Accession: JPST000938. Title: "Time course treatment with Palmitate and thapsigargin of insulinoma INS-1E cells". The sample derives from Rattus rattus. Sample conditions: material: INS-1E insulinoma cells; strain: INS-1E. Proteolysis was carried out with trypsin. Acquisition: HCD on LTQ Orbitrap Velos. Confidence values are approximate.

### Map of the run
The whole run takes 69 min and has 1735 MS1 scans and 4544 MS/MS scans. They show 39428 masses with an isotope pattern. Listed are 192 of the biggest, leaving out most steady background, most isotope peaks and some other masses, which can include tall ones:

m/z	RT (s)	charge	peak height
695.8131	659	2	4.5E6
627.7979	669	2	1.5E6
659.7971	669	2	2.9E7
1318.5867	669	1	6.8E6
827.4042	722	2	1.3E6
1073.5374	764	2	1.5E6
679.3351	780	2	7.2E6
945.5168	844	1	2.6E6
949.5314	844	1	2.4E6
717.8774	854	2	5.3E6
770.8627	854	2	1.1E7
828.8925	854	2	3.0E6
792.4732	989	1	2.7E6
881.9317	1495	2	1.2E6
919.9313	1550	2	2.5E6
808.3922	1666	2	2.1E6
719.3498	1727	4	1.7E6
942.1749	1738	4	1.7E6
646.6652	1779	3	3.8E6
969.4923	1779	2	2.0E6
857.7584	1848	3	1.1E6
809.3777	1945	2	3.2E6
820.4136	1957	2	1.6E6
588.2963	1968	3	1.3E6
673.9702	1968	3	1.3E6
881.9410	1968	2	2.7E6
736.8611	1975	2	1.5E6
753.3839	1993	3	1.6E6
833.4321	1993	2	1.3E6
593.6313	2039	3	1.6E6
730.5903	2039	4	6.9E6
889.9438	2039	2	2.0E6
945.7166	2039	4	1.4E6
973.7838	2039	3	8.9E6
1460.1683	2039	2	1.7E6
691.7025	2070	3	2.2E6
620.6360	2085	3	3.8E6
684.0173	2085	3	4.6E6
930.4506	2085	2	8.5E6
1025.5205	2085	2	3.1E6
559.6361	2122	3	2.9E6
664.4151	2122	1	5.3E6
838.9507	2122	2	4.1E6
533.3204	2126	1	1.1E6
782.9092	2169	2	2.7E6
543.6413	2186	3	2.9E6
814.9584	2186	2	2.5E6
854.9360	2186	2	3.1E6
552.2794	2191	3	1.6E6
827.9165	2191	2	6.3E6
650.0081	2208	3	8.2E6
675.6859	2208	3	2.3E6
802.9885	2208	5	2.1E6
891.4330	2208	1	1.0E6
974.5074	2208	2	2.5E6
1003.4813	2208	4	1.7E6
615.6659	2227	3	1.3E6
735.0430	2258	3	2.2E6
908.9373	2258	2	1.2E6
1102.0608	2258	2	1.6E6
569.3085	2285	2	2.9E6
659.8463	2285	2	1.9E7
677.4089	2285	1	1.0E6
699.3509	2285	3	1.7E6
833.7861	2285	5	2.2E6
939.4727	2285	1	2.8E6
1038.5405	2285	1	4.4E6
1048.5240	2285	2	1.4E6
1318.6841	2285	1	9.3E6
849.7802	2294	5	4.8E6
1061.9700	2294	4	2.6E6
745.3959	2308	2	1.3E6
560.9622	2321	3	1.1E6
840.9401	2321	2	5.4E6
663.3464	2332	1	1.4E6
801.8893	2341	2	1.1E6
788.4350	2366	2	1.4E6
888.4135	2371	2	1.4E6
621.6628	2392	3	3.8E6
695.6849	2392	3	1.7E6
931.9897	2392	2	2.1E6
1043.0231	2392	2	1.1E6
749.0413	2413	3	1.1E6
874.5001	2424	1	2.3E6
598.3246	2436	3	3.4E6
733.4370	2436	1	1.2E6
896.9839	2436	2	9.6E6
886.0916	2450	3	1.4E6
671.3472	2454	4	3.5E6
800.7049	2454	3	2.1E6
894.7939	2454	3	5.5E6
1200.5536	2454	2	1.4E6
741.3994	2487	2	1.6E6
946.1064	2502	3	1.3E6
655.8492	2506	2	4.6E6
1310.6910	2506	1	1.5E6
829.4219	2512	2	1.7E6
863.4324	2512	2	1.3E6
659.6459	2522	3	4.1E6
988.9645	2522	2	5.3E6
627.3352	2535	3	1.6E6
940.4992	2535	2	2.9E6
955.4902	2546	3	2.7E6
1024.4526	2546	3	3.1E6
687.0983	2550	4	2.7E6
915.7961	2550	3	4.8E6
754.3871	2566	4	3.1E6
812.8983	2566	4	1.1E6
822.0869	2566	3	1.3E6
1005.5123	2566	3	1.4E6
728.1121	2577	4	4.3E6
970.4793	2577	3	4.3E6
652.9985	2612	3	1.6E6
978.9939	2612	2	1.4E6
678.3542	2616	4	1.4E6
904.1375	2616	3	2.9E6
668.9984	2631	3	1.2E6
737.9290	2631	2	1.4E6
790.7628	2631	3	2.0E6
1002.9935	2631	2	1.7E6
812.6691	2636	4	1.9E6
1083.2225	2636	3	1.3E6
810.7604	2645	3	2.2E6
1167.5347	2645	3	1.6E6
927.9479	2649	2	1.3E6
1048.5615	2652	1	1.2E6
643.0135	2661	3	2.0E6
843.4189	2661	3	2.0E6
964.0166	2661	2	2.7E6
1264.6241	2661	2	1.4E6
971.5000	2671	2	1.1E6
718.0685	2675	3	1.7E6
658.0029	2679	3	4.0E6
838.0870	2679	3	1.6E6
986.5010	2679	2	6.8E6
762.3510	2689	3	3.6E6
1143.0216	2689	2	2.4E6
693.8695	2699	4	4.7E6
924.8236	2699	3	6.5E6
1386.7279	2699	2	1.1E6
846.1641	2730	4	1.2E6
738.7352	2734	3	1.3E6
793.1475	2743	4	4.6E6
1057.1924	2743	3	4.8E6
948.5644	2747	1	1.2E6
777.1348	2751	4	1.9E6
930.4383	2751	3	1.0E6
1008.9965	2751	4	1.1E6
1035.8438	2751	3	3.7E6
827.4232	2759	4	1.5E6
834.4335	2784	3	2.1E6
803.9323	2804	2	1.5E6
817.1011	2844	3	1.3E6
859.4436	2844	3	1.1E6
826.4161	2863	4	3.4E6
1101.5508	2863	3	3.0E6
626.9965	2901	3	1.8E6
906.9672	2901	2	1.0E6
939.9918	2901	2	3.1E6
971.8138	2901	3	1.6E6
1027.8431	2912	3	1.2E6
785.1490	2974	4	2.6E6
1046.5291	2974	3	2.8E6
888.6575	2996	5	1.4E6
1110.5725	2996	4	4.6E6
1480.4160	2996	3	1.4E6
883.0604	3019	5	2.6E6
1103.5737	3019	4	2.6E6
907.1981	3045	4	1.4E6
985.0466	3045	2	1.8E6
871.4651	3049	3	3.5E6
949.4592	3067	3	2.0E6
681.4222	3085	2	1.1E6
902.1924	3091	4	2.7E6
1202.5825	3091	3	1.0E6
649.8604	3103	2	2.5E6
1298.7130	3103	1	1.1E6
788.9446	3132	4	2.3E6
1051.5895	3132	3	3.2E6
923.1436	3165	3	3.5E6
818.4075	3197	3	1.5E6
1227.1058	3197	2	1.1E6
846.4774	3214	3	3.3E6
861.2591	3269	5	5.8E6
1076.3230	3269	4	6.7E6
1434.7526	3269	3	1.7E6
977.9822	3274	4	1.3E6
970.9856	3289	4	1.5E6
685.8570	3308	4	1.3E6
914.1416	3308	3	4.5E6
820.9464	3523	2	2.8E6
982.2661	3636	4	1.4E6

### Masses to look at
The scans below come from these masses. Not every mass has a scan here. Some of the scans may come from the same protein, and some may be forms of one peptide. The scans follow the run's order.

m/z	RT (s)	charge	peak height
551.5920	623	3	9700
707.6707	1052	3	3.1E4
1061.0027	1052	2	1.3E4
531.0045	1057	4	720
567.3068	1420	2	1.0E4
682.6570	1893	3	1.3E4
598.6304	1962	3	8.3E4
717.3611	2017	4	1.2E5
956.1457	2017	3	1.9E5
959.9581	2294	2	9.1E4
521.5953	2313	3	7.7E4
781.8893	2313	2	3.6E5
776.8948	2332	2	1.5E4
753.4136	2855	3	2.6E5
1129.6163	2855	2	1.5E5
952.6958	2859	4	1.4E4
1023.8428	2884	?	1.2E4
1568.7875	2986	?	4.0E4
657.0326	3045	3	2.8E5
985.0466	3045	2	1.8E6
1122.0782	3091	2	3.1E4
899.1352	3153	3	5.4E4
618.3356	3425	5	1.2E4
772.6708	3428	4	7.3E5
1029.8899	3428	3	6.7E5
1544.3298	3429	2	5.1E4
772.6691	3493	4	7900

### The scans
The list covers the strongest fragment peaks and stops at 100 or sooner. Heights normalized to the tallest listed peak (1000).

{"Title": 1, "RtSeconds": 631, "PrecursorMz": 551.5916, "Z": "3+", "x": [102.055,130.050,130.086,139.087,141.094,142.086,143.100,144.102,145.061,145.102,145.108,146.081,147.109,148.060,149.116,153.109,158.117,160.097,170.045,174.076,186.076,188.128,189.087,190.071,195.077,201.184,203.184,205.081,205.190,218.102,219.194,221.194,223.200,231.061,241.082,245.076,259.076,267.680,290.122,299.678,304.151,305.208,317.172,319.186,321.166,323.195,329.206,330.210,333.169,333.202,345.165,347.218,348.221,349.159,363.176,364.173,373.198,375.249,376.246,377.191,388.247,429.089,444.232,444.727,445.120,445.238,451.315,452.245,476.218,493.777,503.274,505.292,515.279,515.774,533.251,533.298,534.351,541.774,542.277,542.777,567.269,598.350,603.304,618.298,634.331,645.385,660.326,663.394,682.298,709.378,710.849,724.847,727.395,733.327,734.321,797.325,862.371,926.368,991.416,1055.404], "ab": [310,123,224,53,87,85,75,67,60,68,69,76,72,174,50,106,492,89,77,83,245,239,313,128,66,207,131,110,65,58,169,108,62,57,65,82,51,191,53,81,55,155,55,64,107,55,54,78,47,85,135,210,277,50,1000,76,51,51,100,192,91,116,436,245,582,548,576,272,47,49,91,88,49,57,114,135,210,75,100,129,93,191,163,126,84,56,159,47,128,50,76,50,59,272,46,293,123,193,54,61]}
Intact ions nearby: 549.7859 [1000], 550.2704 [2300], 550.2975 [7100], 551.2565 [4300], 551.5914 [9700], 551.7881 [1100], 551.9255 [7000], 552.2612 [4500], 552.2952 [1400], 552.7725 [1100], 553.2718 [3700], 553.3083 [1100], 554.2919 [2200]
Ions assigned:
451.315: y1
598.350: y2
299.678: y2^2+
727.395: y3
452.245: b1
567.269: b2
682.298: b3
797.325: b4
926.368: b5
1055.404: b6
534.351: y2-64
267.680: y2-64^2+
663.394: y3-64
709.378: y3-18
503.274: b2-64
618.298: b3-64
733.327: b4-64
862.371: b5-64
991.416: b6-64
102.055: Imm-E
305.208: whole tag
734.321: b4-64 13C
Best hit: [iTRAQ8plex]-M[Oxidation]DDDEEM[Oxidation]K[iTRAQ8plex]
Assignment confidence: 90%
Source protein: ubiquitinyl hydrolase 1 (Usp9x, A0A0G2K2C7, Rattus norvegicus)

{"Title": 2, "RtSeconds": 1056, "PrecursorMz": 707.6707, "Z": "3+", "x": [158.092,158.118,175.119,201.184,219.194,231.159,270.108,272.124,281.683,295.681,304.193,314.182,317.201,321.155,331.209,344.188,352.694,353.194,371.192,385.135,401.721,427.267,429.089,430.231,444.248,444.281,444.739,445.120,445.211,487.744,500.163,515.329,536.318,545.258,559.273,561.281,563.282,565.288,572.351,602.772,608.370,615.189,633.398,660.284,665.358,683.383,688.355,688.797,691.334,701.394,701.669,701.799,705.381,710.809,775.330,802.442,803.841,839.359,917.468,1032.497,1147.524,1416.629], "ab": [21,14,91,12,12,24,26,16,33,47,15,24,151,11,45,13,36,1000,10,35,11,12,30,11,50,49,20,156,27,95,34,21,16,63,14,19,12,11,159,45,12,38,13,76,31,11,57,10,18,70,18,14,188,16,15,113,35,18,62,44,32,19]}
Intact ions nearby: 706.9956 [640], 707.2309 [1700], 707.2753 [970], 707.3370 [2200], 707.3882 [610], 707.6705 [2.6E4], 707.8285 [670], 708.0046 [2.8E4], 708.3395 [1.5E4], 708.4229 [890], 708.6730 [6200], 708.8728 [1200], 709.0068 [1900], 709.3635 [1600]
Ions assigned:
175.119: y1
331.209: y3
515.329: y5
572.351: y6
701.394: y7
917.468: y9
1032.497: y10
1147.524: y11
1416.629: y14
231.159: b1^2+
295.681: b2^2+
705.381: b3
353.194: b3^2+
802.442: b4
401.721: b4^2+
430.231: b5^2+
487.744: b6^2+
545.258: b7^2+
602.772: b8^2+
660.284: b9^2+
710.809: b10^2+
775.330: b11^2+
803.841: b12^2+
839.359: b13^2+
158.092: y1-17
314.182: y3-17
427.267: y4-17
683.383: y7-18
688.355: b3-17
344.188: b3-18^2+
701.799: b10-18^2+
701.669: precursor-18^3+
270.108: DPG internal
371.192: EGAI internal
385.135: DPGD internal
500.163: PGDDD internal
615.189: PGDDDD internal
Best hit: [iTRAQ8plex]-REDPGDDDDTEGAIGVR
Assignment confidence: 99%
Source protein: Probable ATP-dependent RNA helicase DDX47 (Ddx47, G3V727, Rattus norvegicus)

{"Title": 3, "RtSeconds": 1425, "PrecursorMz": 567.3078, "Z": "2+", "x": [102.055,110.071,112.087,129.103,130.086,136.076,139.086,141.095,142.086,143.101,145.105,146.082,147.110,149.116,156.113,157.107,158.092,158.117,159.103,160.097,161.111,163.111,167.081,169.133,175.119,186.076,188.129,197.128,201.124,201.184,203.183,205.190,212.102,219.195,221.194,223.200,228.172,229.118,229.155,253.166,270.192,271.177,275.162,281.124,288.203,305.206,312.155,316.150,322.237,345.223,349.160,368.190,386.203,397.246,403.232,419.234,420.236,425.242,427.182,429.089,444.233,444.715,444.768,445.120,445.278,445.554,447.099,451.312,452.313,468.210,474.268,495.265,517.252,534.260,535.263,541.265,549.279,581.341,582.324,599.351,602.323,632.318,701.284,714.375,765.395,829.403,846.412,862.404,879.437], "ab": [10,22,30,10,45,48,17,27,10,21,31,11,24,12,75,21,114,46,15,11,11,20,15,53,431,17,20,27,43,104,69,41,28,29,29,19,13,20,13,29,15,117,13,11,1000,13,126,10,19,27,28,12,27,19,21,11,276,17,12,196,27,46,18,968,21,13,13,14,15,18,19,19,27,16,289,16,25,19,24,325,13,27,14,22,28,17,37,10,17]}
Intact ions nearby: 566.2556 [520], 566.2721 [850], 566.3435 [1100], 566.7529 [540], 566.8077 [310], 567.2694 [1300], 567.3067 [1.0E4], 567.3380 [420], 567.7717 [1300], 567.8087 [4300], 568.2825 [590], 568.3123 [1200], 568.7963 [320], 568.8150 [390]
Ions assigned:
175.119: y1
288.203: y2
403.232: y3
599.351: y5
714.375: y6
420.236: b1
535.263: b2
632.318: b3
846.412: b5
157.107: y1-18
158.092: y1-17
270.192: y2-18
271.177: y2-17
386.203: y3-17
581.341: y5-18
582.324: y5-17
517.252: b2-18
169.133: PV-28 internal
197.128: PV internal
201.124: DL-28 internal
229.118: DL internal
312.155: DPV internal
425.242: PVDL internal
427.182: DPVD internal
112.087: Imm-R-17
Best hit: [iTRAQ8plex]-DDPVDLR
Assignment confidence: 99%
Source protein: Thyroid hormone receptor-associated protein 3 (Thrap3, Q5M7V8, Rattus norvegicus)

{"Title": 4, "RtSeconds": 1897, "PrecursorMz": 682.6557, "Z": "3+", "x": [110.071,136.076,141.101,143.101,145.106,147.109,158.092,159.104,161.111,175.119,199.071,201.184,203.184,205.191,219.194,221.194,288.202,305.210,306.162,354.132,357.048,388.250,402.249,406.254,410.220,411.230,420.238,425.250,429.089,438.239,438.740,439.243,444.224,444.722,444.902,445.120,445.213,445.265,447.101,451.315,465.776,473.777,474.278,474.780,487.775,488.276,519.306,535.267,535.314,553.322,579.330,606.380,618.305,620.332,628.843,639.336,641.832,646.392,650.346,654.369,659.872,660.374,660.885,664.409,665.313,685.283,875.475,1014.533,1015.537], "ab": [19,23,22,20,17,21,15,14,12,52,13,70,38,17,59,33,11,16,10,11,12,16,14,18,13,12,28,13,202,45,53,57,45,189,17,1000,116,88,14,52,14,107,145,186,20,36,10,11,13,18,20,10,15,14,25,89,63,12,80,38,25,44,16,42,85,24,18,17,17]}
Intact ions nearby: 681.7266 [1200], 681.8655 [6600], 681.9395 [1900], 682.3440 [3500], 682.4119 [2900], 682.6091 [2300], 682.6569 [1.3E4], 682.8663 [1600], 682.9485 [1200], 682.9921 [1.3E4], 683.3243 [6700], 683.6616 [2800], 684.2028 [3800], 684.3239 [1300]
Ions assigned: no assignments
Best hit: no peptide assigned

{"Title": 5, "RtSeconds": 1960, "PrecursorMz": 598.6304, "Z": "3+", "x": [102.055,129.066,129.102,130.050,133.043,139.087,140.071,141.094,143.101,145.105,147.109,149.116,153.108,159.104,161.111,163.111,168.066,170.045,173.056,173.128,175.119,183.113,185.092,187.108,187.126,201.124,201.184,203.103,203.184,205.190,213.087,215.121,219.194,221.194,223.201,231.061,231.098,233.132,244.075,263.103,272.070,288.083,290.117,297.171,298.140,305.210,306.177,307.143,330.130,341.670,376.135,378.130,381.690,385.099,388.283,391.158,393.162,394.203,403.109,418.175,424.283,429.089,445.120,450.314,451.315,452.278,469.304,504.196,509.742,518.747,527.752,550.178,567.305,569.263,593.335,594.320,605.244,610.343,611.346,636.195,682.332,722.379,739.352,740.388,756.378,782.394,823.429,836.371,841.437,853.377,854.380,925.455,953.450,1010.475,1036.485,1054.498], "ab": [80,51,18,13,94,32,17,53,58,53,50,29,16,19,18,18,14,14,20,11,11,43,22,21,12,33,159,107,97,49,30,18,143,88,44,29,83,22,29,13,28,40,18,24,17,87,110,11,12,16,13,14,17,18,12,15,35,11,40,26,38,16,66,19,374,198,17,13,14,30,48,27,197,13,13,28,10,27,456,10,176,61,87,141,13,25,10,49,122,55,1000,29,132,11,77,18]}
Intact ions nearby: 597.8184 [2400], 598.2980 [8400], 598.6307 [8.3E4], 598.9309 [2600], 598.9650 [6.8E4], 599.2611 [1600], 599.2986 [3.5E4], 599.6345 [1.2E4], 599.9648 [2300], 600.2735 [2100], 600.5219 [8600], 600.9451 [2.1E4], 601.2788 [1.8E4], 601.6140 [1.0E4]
Ions assigned:
451.315: y1
611.346: y2
306.177: y2^2+
740.388: y3
841.437: y4
452.278: b1
567.305: b2
682.332: b3
739.352: b4
854.380: b5
953.450: b6
1054.498: b7
593.335: y2-18
594.320: y2-17
722.379: y3-18
823.429: y4-18
836.371: b5-18
1036.485: b7-18
424.283: a1
925.455: a6
173.056: DG internal
173.128: VT-28 internal
183.113: VT-18 internal
201.124: VT internal
203.103: TE-28 internal
213.087: TE-18 internal
231.061: DD internal
231.098: TE internal
288.083: DDG internal
403.109: DDGD internal
102.055: Imm-E
133.043: Imm-C(cam)
305.210: whole tag
Best hit: [iTRAQ8plex]-FDDGDVTEC[Carbamidomethyl]K[iTRAQ8plex]
Assignment confidence: 99%
Source protein: ubiquitinyl hydrolase 1 (Usp9x, A0A0G2K2C7, Rattus norvegicus)

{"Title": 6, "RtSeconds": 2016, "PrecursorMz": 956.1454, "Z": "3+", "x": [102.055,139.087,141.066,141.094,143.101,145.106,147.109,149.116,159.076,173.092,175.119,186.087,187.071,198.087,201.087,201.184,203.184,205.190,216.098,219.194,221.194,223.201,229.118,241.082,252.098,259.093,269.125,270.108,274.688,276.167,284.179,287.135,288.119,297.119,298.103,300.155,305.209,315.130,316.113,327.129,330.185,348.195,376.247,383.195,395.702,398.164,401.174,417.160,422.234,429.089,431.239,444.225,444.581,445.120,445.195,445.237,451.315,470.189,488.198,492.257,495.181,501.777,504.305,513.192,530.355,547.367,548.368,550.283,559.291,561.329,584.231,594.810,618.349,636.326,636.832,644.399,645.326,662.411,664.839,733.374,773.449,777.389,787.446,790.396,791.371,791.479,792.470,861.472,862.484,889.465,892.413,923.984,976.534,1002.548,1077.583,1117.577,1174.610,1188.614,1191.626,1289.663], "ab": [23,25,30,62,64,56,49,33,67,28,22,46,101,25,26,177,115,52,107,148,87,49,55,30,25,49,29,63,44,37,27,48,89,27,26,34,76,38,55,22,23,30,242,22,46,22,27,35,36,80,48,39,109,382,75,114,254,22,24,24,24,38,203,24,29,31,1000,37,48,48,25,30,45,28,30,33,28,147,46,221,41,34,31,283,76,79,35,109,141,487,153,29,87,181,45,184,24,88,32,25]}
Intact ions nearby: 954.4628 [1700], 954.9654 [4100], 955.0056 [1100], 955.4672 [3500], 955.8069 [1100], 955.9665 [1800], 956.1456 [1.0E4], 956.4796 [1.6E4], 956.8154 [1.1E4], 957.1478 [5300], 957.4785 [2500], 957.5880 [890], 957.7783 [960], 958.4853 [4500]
Ions assigned:
451.315: y1
548.368: y2
274.688: y2^2+
662.411: y3
862.484: y5
976.534: y6
1077.583: y7
1191.626: y8
376.247: b1
504.305: b2
561.329: b3
618.349: b4
733.374: b5
790.396: b6
889.465: b7
1002.548: b8
1117.577: b9
1188.614: b10
1289.663: b11
530.355: y2-18
644.399: y3-18
773.449: y4-18
1174.610: y8-17
861.472: a7
141.066: TG-18 internal
159.076: TG internal
173.092: AT internal
186.087: QG internal
187.071: DA internal
198.087: NT-18 internal
201.087: EA internal
216.098: NT internal
229.118: LD internal
241.082: EE-18 internal
259.093: EE internal
269.125: ANT-18 internal
270.108: DAT-18 internal
287.135: ANT internal
288.119: DAT internal
297.119: EAN-18 internal
298.103: GEE-18 internal
300.155: LDA internal
315.130: EAN internal
316.113: GEE internal
401.174: ANTN internal
417.160: TGEE internal
102.055: Imm-E
305.209: whole tag
Best hit: [iTRAQ8plex]-AQGGDGVLDATGEEANTNAENPK[iTRAQ8plex]
Assignment confidence: 99%
Source protein: RNA helicase (Dhx57, A0A0G2JZH9, Rattus norvegicus)

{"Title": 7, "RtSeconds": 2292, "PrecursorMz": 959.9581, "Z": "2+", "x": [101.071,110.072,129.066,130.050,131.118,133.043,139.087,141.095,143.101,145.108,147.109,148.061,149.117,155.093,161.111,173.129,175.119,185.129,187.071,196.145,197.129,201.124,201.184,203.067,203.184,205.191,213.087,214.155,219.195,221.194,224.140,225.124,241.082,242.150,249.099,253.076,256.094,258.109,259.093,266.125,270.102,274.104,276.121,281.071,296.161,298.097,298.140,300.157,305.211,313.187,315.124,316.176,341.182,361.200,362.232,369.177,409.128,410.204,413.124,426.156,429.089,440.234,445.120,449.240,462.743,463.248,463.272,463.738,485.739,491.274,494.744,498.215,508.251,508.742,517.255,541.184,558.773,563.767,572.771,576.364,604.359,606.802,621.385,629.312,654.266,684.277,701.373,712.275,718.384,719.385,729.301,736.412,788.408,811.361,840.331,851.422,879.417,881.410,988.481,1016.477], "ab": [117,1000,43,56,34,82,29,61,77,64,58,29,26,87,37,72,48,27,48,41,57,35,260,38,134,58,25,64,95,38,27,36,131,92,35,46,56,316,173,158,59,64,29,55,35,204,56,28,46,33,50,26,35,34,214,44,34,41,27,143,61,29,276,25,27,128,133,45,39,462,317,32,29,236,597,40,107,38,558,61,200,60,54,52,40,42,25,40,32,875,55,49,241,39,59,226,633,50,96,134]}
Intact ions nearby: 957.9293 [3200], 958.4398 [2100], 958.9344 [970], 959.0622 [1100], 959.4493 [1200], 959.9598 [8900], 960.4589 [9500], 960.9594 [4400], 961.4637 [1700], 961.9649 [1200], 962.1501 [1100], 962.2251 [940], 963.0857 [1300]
Ions assigned:
148.061: y1
276.121: y2
362.232: b1
491.274: b2
604.359: b3
719.385: b4
879.417: b5
1016.477: b6
572.771: b7^2+
629.312: b8^2+
130.050: y1-18
258.109: y2-18
259.093: y2-17
701.373: b4-18
563.767: b7-18^2+
576.364: a3
851.422: a5
988.481: a6
173.129: SL-28 internal
185.129: LA internal
187.071: AD internal
201.124: SL internal
203.067: DS internal
214.155: QL-28 internal
242.150: QL internal
256.094: ADS-18 internal
266.125: HQ internal
270.102: C[Carbamidomethyl]H-28 internal
274.104: ADS internal
298.097: C[Carbamidomethyl]H internal
300.157: LAD internal
313.187: QLA internal
413.124: DC[Carbamidomethyl]H internal
426.156: C[Carbamidomethyl]HQ internal
541.184: DC[Carbamidomethyl]HQ internal
101.071: Imm-Q
110.072: Imm-H
133.043: Imm-C(cam)
305.211: whole tag
Best hit: [iTRAQ8plex]-GELDC[Carbamidomethyl]HQLADSLQE
Assignment confidence: 99%
Source protein: Insulin-like growth factor-binding protein 4 (Igfbp4, P21744, Rattus norvegicus)

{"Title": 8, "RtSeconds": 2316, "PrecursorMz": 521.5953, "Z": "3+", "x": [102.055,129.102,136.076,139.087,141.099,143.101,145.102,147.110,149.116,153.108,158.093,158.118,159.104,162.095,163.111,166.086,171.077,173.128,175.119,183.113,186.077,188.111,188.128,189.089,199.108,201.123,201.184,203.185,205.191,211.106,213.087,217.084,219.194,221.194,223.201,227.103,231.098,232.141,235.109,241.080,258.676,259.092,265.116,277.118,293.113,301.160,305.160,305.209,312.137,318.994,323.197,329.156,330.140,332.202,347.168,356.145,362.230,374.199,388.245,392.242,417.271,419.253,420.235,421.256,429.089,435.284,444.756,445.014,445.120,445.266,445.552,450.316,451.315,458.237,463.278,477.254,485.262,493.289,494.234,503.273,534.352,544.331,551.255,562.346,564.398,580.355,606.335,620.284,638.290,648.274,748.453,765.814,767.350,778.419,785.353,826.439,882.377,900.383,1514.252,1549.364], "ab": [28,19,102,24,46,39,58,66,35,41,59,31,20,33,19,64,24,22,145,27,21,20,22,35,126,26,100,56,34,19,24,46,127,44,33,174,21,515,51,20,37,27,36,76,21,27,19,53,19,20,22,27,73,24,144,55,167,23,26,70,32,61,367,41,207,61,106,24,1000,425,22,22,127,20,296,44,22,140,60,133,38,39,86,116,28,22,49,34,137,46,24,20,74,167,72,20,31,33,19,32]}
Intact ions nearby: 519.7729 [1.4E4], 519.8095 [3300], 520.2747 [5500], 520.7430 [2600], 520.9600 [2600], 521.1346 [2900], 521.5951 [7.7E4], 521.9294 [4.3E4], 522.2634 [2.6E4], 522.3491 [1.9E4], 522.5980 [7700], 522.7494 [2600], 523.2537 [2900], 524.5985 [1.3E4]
Ions assigned:
175.119: y1
232.141: y2
347.168: y3
494.234: y4
551.255: y5
638.290: y6
785.353: y7
900.383: y8
362.230: b1
463.278: b2
562.346: b3
778.419: b5
158.093: y1-17
329.156: y3-18
330.140: y3-17
620.284: y6-18
767.350: y7-18
882.377: y8-18
445.266: b2-18
544.331: b3-18
435.284: a2
534.352: a3
305.209: whole tag
Best hit: [iTRAQ8plex]-GTVTDFSGFDGR
Assignment confidence: 99%
Source protein: Annexin A5 (Anxa5, P14668, Rattus norvegicus)

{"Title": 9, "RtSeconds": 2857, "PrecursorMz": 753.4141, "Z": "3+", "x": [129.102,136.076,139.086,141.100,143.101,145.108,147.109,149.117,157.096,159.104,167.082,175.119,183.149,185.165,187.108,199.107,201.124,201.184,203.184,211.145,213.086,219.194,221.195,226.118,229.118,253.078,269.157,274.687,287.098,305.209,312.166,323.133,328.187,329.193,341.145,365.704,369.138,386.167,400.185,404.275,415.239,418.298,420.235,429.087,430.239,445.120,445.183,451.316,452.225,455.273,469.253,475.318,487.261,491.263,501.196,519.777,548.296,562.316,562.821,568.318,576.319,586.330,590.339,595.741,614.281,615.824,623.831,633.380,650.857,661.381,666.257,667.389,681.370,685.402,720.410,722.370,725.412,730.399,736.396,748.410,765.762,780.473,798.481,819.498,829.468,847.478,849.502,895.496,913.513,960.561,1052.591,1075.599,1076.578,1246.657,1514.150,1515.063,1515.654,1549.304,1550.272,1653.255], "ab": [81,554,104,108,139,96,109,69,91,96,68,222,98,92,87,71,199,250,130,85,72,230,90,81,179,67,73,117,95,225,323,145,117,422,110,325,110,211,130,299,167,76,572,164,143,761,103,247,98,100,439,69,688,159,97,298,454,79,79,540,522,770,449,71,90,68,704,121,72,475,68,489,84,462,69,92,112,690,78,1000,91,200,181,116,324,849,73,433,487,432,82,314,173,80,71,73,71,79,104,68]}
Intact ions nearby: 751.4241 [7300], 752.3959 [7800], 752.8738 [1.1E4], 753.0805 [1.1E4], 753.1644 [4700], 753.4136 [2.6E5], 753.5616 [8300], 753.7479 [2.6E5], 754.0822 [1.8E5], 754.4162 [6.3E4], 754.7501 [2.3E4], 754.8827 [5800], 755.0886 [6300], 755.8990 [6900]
Ions assigned:
175.119: y1
329.193: y3
430.239: y4
487.261: y5
586.330: y6
685.402: y7
798.481: y8
913.513: y9
420.235: b1
548.296: b2
661.381: b3
748.410: b4
847.478: b5
960.561: b6
1075.599: b7
1246.657: b9
312.166: y3-17
469.253: y5-18
568.318: y6-18
667.389: y7-18
780.473: y8-18
895.496: y9-18
730.399: b4-18
829.468: b5-18
633.380: a3
720.410: a4
129.102: GV-28 internal
157.096: GV internal
187.108: SV internal
199.107: TP internal
201.124: LS internal
229.118: LD internal
287.098: DNG internal
328.187: VLD internal
386.167: DNGV internal
400.185: LDNG internal
305.209: whole tag
Best hit: [iTRAQ8plex]-DQLSVLDNGVDIVVGTPGR
Assignment confidence: 99%
Source protein: ATP-dependent RNA helicase DDX1 (Ddx1, Q641Y8, Rattus norvegicus)

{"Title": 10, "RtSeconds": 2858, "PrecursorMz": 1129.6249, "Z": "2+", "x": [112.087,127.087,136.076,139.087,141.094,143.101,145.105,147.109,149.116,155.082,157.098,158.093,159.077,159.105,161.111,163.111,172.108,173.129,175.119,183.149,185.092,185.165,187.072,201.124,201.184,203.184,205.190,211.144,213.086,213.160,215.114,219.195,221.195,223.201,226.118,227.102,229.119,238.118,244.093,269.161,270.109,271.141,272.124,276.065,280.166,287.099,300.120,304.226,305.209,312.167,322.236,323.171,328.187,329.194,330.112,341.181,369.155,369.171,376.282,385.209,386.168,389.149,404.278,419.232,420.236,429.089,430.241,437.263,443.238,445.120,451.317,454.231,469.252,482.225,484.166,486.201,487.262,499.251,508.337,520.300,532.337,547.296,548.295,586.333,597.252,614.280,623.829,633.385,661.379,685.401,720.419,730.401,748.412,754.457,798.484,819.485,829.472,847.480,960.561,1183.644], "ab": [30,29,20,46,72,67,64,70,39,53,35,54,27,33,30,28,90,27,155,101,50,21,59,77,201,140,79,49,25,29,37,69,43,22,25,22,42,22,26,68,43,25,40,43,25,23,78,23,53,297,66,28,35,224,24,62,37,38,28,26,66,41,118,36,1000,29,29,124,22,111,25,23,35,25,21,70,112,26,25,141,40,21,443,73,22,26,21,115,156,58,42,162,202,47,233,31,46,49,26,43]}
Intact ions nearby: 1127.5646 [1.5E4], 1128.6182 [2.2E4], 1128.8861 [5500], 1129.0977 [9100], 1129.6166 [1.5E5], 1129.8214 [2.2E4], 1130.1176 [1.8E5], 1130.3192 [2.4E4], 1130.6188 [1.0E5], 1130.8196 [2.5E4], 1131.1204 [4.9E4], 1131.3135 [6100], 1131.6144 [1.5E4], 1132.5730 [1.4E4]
Same neutral mass as scan 9, in a different charge state and at about the same time. The peaks in common include that scan's b6, y1, y3, y4, y5, y6, y7 and y8.
Ions assigned:
175.119: y1
329.194: y3
430.241: y4
487.262: y5
586.333: y6
685.401: y7
798.484: y8
1183.644: y12
420.236: b1
548.295: b2
661.379: b3
748.412: b4
847.480: b5
960.561: b6
158.093: y1-17
215.114: y2-17
312.167: y3-17
469.252: y5-18
730.401: b4-18
829.472: b5-18
520.300: a2
633.385: a3
720.419: a4
819.485: a5
127.087: PG-28 internal
155.082: PG internal
157.098: GV internal
159.077: GT internal
173.129: LS-28 internal
185.165: VL-28 internal
201.124: LS internal
213.160: VL internal
229.119: LD internal
271.141: NGV internal
272.124: GVD internal
287.099: DNG internal
328.187: VLD internal
385.209: GVDI internal
386.168: DNGV internal
112.087: Imm-R-17
305.209: whole tag
Best hit: [iTRAQ8plex]-DQLSVLDNGVDIVVGTPGR
Assignment confidence: 90%
Source protein: ATP-dependent RNA helicase DDX1 (Ddx1, Q641Y8, Rattus norvegicus)

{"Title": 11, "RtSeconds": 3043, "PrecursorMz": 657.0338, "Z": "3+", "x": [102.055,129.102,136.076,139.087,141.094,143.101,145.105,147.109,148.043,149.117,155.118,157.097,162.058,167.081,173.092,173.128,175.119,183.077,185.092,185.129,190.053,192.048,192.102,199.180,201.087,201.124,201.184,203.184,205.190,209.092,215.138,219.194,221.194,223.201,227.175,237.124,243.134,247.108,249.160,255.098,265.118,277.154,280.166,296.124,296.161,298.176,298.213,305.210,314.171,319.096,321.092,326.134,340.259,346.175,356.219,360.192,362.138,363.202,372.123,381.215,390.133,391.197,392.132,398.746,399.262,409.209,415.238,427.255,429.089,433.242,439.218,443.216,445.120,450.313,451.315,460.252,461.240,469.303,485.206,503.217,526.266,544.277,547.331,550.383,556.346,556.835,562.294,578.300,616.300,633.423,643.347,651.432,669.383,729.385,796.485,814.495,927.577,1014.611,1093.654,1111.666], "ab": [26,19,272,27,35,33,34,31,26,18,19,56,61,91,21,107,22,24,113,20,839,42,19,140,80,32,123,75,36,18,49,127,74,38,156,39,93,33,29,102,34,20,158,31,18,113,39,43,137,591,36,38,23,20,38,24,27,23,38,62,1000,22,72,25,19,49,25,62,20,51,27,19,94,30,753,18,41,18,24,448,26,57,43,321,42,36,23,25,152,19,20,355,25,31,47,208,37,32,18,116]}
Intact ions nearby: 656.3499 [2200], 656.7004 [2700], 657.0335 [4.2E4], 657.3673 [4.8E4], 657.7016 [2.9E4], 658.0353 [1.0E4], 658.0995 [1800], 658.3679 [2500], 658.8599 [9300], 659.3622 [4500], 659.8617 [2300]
Ions assigned:
451.315: y1
550.383: y2
651.432: y3
814.495: y4
927.577: y5
1014.611: y6
1111.666: y7
190.053: b1
319.096: b2
390.133: b3
503.217: b4
616.300: b5
729.385: b6
633.423: y3-18
796.485: y4-18
398.746: y4-18^2+
1093.654: y7-18
547.331: y7-18^2+
255.098: b2-64
326.134: b3-64
372.123: b3-18
439.218: b4-64
485.206: b4-18
162.058: a1
362.138: a3
157.097: PS-28 internal
167.081: PS-18 internal
173.092: EA-28 internal
173.128: SL-28 internal
183.077: EA-18 internal
185.092: PS internal
185.129: AL internal
199.180: LI-28 internal
201.087: EA internal
201.124: SL internal
215.138: LE-28 internal
227.175: LI internal
237.124: YT-28 internal
243.134: LE internal
247.108: YT-18 internal
249.160: LY-28 internal
265.118: YT internal
277.154: LY internal
280.166: PSL-18 internal
296.161: EAL-18 internal
298.176: PSL internal
298.213: ALI internal
314.171: EAL internal
340.259: LIL internal
356.219: ILE internal
427.255: EALI internal
461.240: PSLY internal
469.303: LILE internal
562.294: PSLYT internal
102.055: Imm-E
136.076: Imm-Y
305.210: whole tag
Best hit: [Acetyl]-M[Oxidation]EALILEPSLYTVK[iTRAQ8plex]
Assignment confidence: 99%
Source protein: Coatomer subunit zeta (Copz1, A0A8I6A7F9, Rattus norvegicus)

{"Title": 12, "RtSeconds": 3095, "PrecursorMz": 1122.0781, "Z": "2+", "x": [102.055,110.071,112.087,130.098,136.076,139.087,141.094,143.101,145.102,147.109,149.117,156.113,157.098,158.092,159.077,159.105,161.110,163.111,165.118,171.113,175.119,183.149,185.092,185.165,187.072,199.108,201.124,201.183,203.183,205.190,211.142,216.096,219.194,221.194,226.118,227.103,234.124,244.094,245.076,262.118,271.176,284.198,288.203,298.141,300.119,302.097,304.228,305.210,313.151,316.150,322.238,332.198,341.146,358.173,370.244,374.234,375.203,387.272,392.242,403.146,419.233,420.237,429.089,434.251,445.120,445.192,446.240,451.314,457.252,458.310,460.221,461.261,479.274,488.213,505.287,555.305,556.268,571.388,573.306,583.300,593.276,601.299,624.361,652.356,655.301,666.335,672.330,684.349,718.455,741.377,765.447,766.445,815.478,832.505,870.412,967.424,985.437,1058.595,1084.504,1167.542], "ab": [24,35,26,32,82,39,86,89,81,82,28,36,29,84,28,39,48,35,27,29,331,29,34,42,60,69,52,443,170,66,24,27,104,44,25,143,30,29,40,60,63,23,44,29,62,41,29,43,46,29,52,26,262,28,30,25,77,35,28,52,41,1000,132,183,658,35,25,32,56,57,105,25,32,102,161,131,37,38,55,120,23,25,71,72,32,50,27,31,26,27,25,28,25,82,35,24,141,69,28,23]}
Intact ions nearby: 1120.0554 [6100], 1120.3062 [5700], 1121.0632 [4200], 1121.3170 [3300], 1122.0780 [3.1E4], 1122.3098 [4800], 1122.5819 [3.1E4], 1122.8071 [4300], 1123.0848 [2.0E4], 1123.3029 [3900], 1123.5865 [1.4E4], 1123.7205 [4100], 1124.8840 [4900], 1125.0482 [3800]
Ions assigned:
175.119: y1
288.203: y2
387.272: y3
458.310: y4
571.388: y5
718.455: y6
832.505: y7
1058.595: y9
420.237: b1
583.300: b2
684.349: b3
741.377: b4
870.412: b5
985.437: b6
1084.504: b7
158.092: y1-17
271.176: y2-17
370.244: y3-17
815.478: y7-17
666.335: b3-18
967.424: b6-18
1167.542: b8-18
392.242: a1
555.305: a2
284.198: LAV internal
298.141: DVT-18 internal
302.097: GED internal
316.150: DVT internal
332.198: FLA internal
341.146: PEN internal
375.203: NFL internal
403.146: TGED internal
445.192: EDVT internal
446.240: NFLA internal
488.213: PENF internal
601.299: PENFL internal
672.330: PENFLA internal
102.055: Imm-E
112.087: Imm-R-17
136.076: Imm-Y
305.210: whole tag
Best hit: [iTRAQ8plex]-DYTGEDVTPENFLAVLR
Assignment confidence: 99%
Source protein: Legumain (Lgmn, Q9R0J8, Rattus norvegicus)

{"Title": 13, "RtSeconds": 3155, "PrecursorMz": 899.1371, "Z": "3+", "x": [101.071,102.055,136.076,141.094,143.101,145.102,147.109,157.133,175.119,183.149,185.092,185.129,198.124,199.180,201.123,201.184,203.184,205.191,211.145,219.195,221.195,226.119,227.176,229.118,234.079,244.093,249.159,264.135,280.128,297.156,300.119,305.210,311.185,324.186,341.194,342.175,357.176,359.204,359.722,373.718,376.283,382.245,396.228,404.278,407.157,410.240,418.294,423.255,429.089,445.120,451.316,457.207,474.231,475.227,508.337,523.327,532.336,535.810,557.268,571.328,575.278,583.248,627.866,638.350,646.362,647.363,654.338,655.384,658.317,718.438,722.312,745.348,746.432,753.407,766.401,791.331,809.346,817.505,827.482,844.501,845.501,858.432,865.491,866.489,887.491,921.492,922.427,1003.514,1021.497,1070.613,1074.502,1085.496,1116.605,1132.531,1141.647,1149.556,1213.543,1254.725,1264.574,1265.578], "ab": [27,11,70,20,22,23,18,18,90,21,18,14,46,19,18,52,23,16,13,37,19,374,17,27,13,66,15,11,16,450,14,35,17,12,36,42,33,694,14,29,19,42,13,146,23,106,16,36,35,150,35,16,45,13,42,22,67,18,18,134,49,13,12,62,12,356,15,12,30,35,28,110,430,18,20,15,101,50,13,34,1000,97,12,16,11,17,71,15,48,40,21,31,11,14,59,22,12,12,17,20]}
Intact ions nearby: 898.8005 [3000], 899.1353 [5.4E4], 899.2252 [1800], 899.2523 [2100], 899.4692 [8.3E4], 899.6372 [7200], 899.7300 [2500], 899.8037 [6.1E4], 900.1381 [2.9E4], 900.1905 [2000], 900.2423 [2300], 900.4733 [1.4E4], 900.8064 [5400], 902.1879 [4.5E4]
Ions assigned:
175.119: y1
359.204: y3
474.231: y4
575.278: y5
722.312: y6
809.346: y7
922.427: y8
1085.496: y9
1213.543: y10
404.278: b1
532.336: b2
647.363: b3
746.432: b4
845.501: b5
1070.613: b7
1141.647: b8
1254.725: b9
341.194: y3-18
342.175: y3-17
457.207: y4-17
557.268: y5-18
658.317: y6-64
745.348: y7-64
791.331: y7-18
858.432: y8-64
1021.497: y9-64
1149.556: y10-64
1264.574: y11-64
827.482: b5-18
376.283: a1
718.438: a4
817.505: a5
157.133: AL-28 internal
185.092: PS internal
185.129: AL internal
198.124: PQ-28 internal
199.180: LL-28 internal
201.123: LS internal
226.119: PQ internal
227.176: LL internal
229.118: LD internal
244.093: QD internal
297.156: PQA internal
300.119: DPS internal
357.176: LDQ internal
396.228: VPQA internal
407.157: DQY internal
410.240: PQAL internal
523.327: PQALL internal
638.350: PQALLD internal
101.071: Imm-Q
136.076: Imm-Y
305.210: whole tag
475.227: y4 13C
1265.578: y11-64 13C
Best hit: [iTRAQ8plex]-VQDVVPQALLDQYLSM[Oxidation]TDPSR
Assignment confidence: 99%
Source protein: Serine/threonine-protein phosphatase 4 regulatory subunit 1 (Ppp4r1, Q8VI02, Rattus norvegicus)

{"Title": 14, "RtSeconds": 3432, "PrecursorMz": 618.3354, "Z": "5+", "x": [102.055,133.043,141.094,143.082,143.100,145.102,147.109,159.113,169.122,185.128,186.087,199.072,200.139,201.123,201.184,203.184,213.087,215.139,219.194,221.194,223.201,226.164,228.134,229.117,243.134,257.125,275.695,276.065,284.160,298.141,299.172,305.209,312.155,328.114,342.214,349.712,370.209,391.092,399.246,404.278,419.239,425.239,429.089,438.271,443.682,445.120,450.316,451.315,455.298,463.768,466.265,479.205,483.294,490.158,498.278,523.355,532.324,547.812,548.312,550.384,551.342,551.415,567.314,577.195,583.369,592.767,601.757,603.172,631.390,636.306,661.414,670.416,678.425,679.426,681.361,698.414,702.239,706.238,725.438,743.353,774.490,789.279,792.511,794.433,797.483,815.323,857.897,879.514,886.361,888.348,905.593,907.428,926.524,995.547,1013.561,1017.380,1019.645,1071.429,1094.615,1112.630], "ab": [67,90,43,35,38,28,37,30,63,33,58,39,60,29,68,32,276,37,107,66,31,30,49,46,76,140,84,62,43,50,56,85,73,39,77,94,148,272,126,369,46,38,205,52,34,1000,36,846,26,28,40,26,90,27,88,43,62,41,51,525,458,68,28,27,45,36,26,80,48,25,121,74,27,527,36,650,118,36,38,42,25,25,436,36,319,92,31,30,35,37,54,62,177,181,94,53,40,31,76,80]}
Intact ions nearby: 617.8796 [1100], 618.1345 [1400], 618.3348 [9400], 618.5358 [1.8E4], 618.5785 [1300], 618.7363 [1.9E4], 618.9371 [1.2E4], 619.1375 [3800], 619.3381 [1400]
Ions assigned:
451.315: y1
226.164: y1^2+
550.384: y2
275.695: y2^2+
679.426: y3
792.511: y4
905.593: y5
1019.645: y6
404.278: b1
551.342: b2
698.414: b3
797.483: b4
926.524: b5
1013.561: b6
1112.630: b7
661.414: y3-18
774.490: y4-18
678.425: y10-18^2+
995.547: b6-18
1094.615: b7-18
523.355: a2
670.416: a3
143.082: AA internal
185.128: IA internal
186.087: AN internal
200.139: NI-28 internal
201.123: VE-28 internal
213.087: DP internal
215.139: LE-28 internal
228.134: NI internal
229.117: VE internal
243.134: LE internal
257.125: AAN internal
276.065: C[Carbamidomethyl]D internal
299.172: ANI internal
312.155: PDV internal
328.114: DDP internal
370.209: IAAN internal
391.092: C[Carbamidomethyl]DD internal
425.239: PDVI internal
490.158: VC[Carbamidomethyl]DD internal
567.314: PDVIAA internal
102.055: Imm-E
133.043: Imm-C(cam)
305.209: whole tag
Best hit: [iTRAQ8plex]-VFFVESVC[Carbamidomethyl]DDPDVIAANILEVK[iTRAQ8plex]
Assignment confidence: 99%
Source protein: 6-phosphofructo-2-kinase/fructose-2,6-bisphosphatase 2 (Pfkfb2, Q9JJH5, Rattus norvegicus)

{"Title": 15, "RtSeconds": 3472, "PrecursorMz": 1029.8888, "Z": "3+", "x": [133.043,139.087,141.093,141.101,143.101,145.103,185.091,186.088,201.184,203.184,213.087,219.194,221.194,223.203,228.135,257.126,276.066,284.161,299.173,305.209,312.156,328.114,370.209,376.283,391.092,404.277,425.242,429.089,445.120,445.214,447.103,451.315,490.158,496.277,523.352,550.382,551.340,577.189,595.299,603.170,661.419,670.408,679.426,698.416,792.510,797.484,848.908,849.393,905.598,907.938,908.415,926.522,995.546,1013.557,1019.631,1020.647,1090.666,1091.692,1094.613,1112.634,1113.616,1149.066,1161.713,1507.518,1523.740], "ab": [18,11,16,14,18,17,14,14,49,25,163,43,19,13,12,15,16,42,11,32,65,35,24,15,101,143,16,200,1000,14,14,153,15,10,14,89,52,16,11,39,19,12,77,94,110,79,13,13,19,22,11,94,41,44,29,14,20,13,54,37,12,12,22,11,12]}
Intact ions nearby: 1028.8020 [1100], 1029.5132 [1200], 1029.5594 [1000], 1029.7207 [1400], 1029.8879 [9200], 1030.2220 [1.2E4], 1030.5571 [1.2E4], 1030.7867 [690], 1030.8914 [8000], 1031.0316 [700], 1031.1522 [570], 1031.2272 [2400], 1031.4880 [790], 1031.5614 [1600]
Same neutral mass as scan 14, in a different charge state. Shared peaks include that scan's b6, b7, y1, y2, y3, y4, y5 and y6.
Ions assigned:
451.315: y1
550.382: y2
679.426: y3
792.510: y4
905.598: y5
1019.631: y6
1090.666: y7
1161.713: y8
404.277: b1
551.340: b2
698.416: b3
797.484: b4
926.522: b5
1013.557: b6
1112.634: b7
661.419: y3-18
995.546: b6-18
1094.613: b7-18
376.283: a1
523.352: a2
670.408: a3
257.126: AAN internal
299.173: ANI internal
312.156: PDV internal
328.114: DDP internal
370.209: IAAN internal
391.092: C[Carbamidomethyl]DD internal
425.242: PDVI internal
490.158: VC[Carbamidomethyl]DD internal
496.277: PDVIA internal
133.043: Imm-C(cam)
305.209: whole tag
1020.647: y6 13C
Best hit: [iTRAQ8plex]-VFFVESVC[Carbamidomethyl]DDPDVIAANILEVK[iTRAQ8plex]
Assignment confidence: 99%
Source protein: 6-phosphofructo-2-kinase/fructose-2,6-bisphosphatase 2 (Pfkfb2, Q9JJH5, Rattus norvegicus)

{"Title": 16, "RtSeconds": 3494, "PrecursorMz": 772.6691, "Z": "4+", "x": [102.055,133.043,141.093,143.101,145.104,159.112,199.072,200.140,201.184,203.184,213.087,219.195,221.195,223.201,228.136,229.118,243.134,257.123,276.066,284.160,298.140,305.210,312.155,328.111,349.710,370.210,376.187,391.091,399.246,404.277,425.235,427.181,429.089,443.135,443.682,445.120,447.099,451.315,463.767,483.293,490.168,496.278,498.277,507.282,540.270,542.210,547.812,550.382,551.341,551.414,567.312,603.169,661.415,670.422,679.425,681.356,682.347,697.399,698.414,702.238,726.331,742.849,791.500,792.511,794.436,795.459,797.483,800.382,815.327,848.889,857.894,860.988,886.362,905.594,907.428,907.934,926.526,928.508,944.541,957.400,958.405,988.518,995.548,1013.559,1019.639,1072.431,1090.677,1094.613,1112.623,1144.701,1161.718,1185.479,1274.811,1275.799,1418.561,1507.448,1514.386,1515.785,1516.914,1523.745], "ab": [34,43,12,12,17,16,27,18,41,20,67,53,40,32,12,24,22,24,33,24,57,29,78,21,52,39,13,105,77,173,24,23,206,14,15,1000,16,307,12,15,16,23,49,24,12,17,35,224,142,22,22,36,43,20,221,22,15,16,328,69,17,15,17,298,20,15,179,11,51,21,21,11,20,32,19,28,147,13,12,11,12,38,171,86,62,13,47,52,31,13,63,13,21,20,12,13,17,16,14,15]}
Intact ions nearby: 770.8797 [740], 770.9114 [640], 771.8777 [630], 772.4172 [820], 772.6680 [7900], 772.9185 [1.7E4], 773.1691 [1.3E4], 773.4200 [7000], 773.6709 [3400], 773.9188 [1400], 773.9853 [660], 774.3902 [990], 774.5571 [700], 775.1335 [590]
The same neutral mass as scan 15, in a different charge state and at about the same time. The peaks in common include that scan's y1, y2, y3, y4, y5, y6, y7 and y8.
Ions assigned:
451.315: y1
550.382: y2
679.425: y3
792.511: y4
905.594: y5
1019.639: y6
1090.677: y7
1161.718: y8
1274.811: y9
988.518: y15^2+
404.277: b1
551.341: b2
698.414: b3
797.483: b4
926.526: b5
1013.559: b6
1112.623: b7
661.415: y3-18
1144.701: y8-17
995.548: b6-18
1094.613: b7-18
670.422: a3
200.140: NI-28 internal
213.087: DP internal
228.136: NI internal
229.118: VE internal
243.134: LE internal
257.123: AAN internal
276.066: C[Carbamidomethyl]D internal
312.155: PDV internal
328.111: DDP internal
370.210: IAAN internal
376.187: FVE internal
391.091: C[Carbamidomethyl]DD internal
425.235: PDVI internal
427.181: DPDV internal
443.135: DDPD internal
496.278: PDVIA internal
567.312: PDVIAA internal
102.055: Imm-E
133.043: Imm-C(cam)
305.210: whole tag
1275.799: y9 13C
Best hit: [iTRAQ8plex]-VFFVESVC[Carbamidomethyl]DDPDVIAANILEVK[iTRAQ8plex]
Assignment confidence: 99%
Source protein: 6-phosphofructo-2-kinase/fructose-2,6-bisphosphatase 2 (Pfkfb2, Q9JJH5, Rattus norvegicus)

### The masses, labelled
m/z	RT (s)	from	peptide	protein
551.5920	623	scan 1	[iTRAQ8plex]-M[Oxidation]DDDEEM[Oxidation]K[iTRAQ8plex]	Usp9x
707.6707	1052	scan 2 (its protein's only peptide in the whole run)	[iTRAQ8plex]-REDPGDDDDTEGAIGVR	Ddx47 (rests on one peptide)
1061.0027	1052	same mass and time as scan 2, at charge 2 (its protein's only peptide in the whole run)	[iTRAQ8plex]-REDPGDDDDTEGAIGVR	Ddx47 (rests on one peptide)
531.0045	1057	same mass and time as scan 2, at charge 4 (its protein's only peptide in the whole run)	[iTRAQ8plex]-REDPGDDDDTEGAIGVR	Ddx47 (rests on one peptide)
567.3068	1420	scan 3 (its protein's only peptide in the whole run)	[iTRAQ8plex]-DDPVDLR	Thrap3 (rests on one peptide)
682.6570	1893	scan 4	unknown	-
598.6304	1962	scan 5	[iTRAQ8plex]-FDDGDVTEC[Carbamidomethyl]K[iTRAQ8plex]	Usp9x
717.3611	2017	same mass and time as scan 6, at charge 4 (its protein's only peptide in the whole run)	[iTRAQ8plex]-AQGGDGVLDATGEEANTNAENPK[iTRAQ8plex]	Dhx57 (rests on one peptide)
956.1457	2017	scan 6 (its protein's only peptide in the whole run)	[iTRAQ8plex]-AQGGDGVLDATGEEANTNAENPK[iTRAQ8plex]	Dhx57 (rests on one peptide)
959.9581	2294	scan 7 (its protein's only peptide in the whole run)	[iTRAQ8plex]-GELDC[Carbamidomethyl]HQLADSLQE	Igfbp4 (rests on one peptide)
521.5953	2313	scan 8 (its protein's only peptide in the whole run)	[iTRAQ8plex]-GTVTDFSGFDGR	Anxa5 (rests on one peptide)
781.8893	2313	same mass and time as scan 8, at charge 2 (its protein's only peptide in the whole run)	[iTRAQ8plex]-GTVTDFSGFDGR	Anxa5 (rests on one peptide)
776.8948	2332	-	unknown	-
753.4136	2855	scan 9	[iTRAQ8plex]-DQLSVLDNGVDIVVGTPGR	Ddx1
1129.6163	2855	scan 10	[iTRAQ8plex]-DQLSVLDNGVDIVVGTPGR	Ddx1
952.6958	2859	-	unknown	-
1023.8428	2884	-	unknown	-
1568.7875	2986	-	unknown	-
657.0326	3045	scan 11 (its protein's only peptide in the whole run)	[Acetyl]-M[Oxidation]EALILEPSLYTVK[iTRAQ8plex]	Copz1 (rests on one peptide)
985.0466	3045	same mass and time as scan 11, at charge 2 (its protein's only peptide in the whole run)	[Acetyl]-M[Oxidation]EALILEPSLYTVK[iTRAQ8plex]	Copz1 (rests on one peptide)
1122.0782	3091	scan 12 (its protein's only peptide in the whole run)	[iTRAQ8plex]-DYTGEDVTPENFLAVLR	Lgmn (rests on one peptide)
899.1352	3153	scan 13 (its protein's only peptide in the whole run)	[iTRAQ8plex]-VQDVVPQALLDQYLSM[Oxidation]TDPSR	Ppp4r1 (rests on one peptide)
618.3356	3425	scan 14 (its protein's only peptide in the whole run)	[iTRAQ8plex]-VFFVESVC[Carbamidomethyl]DDPDVIAANILEVK[iTRAQ8plex]	Pfkfb2 (rests on one peptide)
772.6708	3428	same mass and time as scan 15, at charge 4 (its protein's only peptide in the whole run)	[iTRAQ8plex]-VFFVESVC[Carbamidomethyl]DDPDVIAANILEVK[iTRAQ8plex]	Pfkfb2 (rests on one peptide)
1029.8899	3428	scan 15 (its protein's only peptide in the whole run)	[iTRAQ8plex]-VFFVESVC[Carbamidomethyl]DDPDVIAANILEVK[iTRAQ8plex]	Pfkfb2 (rests on one peptide)
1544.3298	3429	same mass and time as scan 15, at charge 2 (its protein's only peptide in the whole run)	[iTRAQ8plex]-VFFVESVC[Carbamidomethyl]DDPDVIAANILEVK[iTRAQ8plex]	Pfkfb2 (rests on one peptide)
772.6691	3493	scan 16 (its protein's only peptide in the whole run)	[iTRAQ8plex]-VFFVESVC[Carbamidomethyl]DDPDVIAANILEVK[iTRAQ8plex]	Pfkfb2 (rests on one peptide)

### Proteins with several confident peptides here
- Scans 1 and 5: 2 peptides of ubiquitinyl hydrolase 1 (Usp9x, A0A0G2K2C7, Rattus norvegicus). These scans cover residues 1905-1922 of its 2559 residues.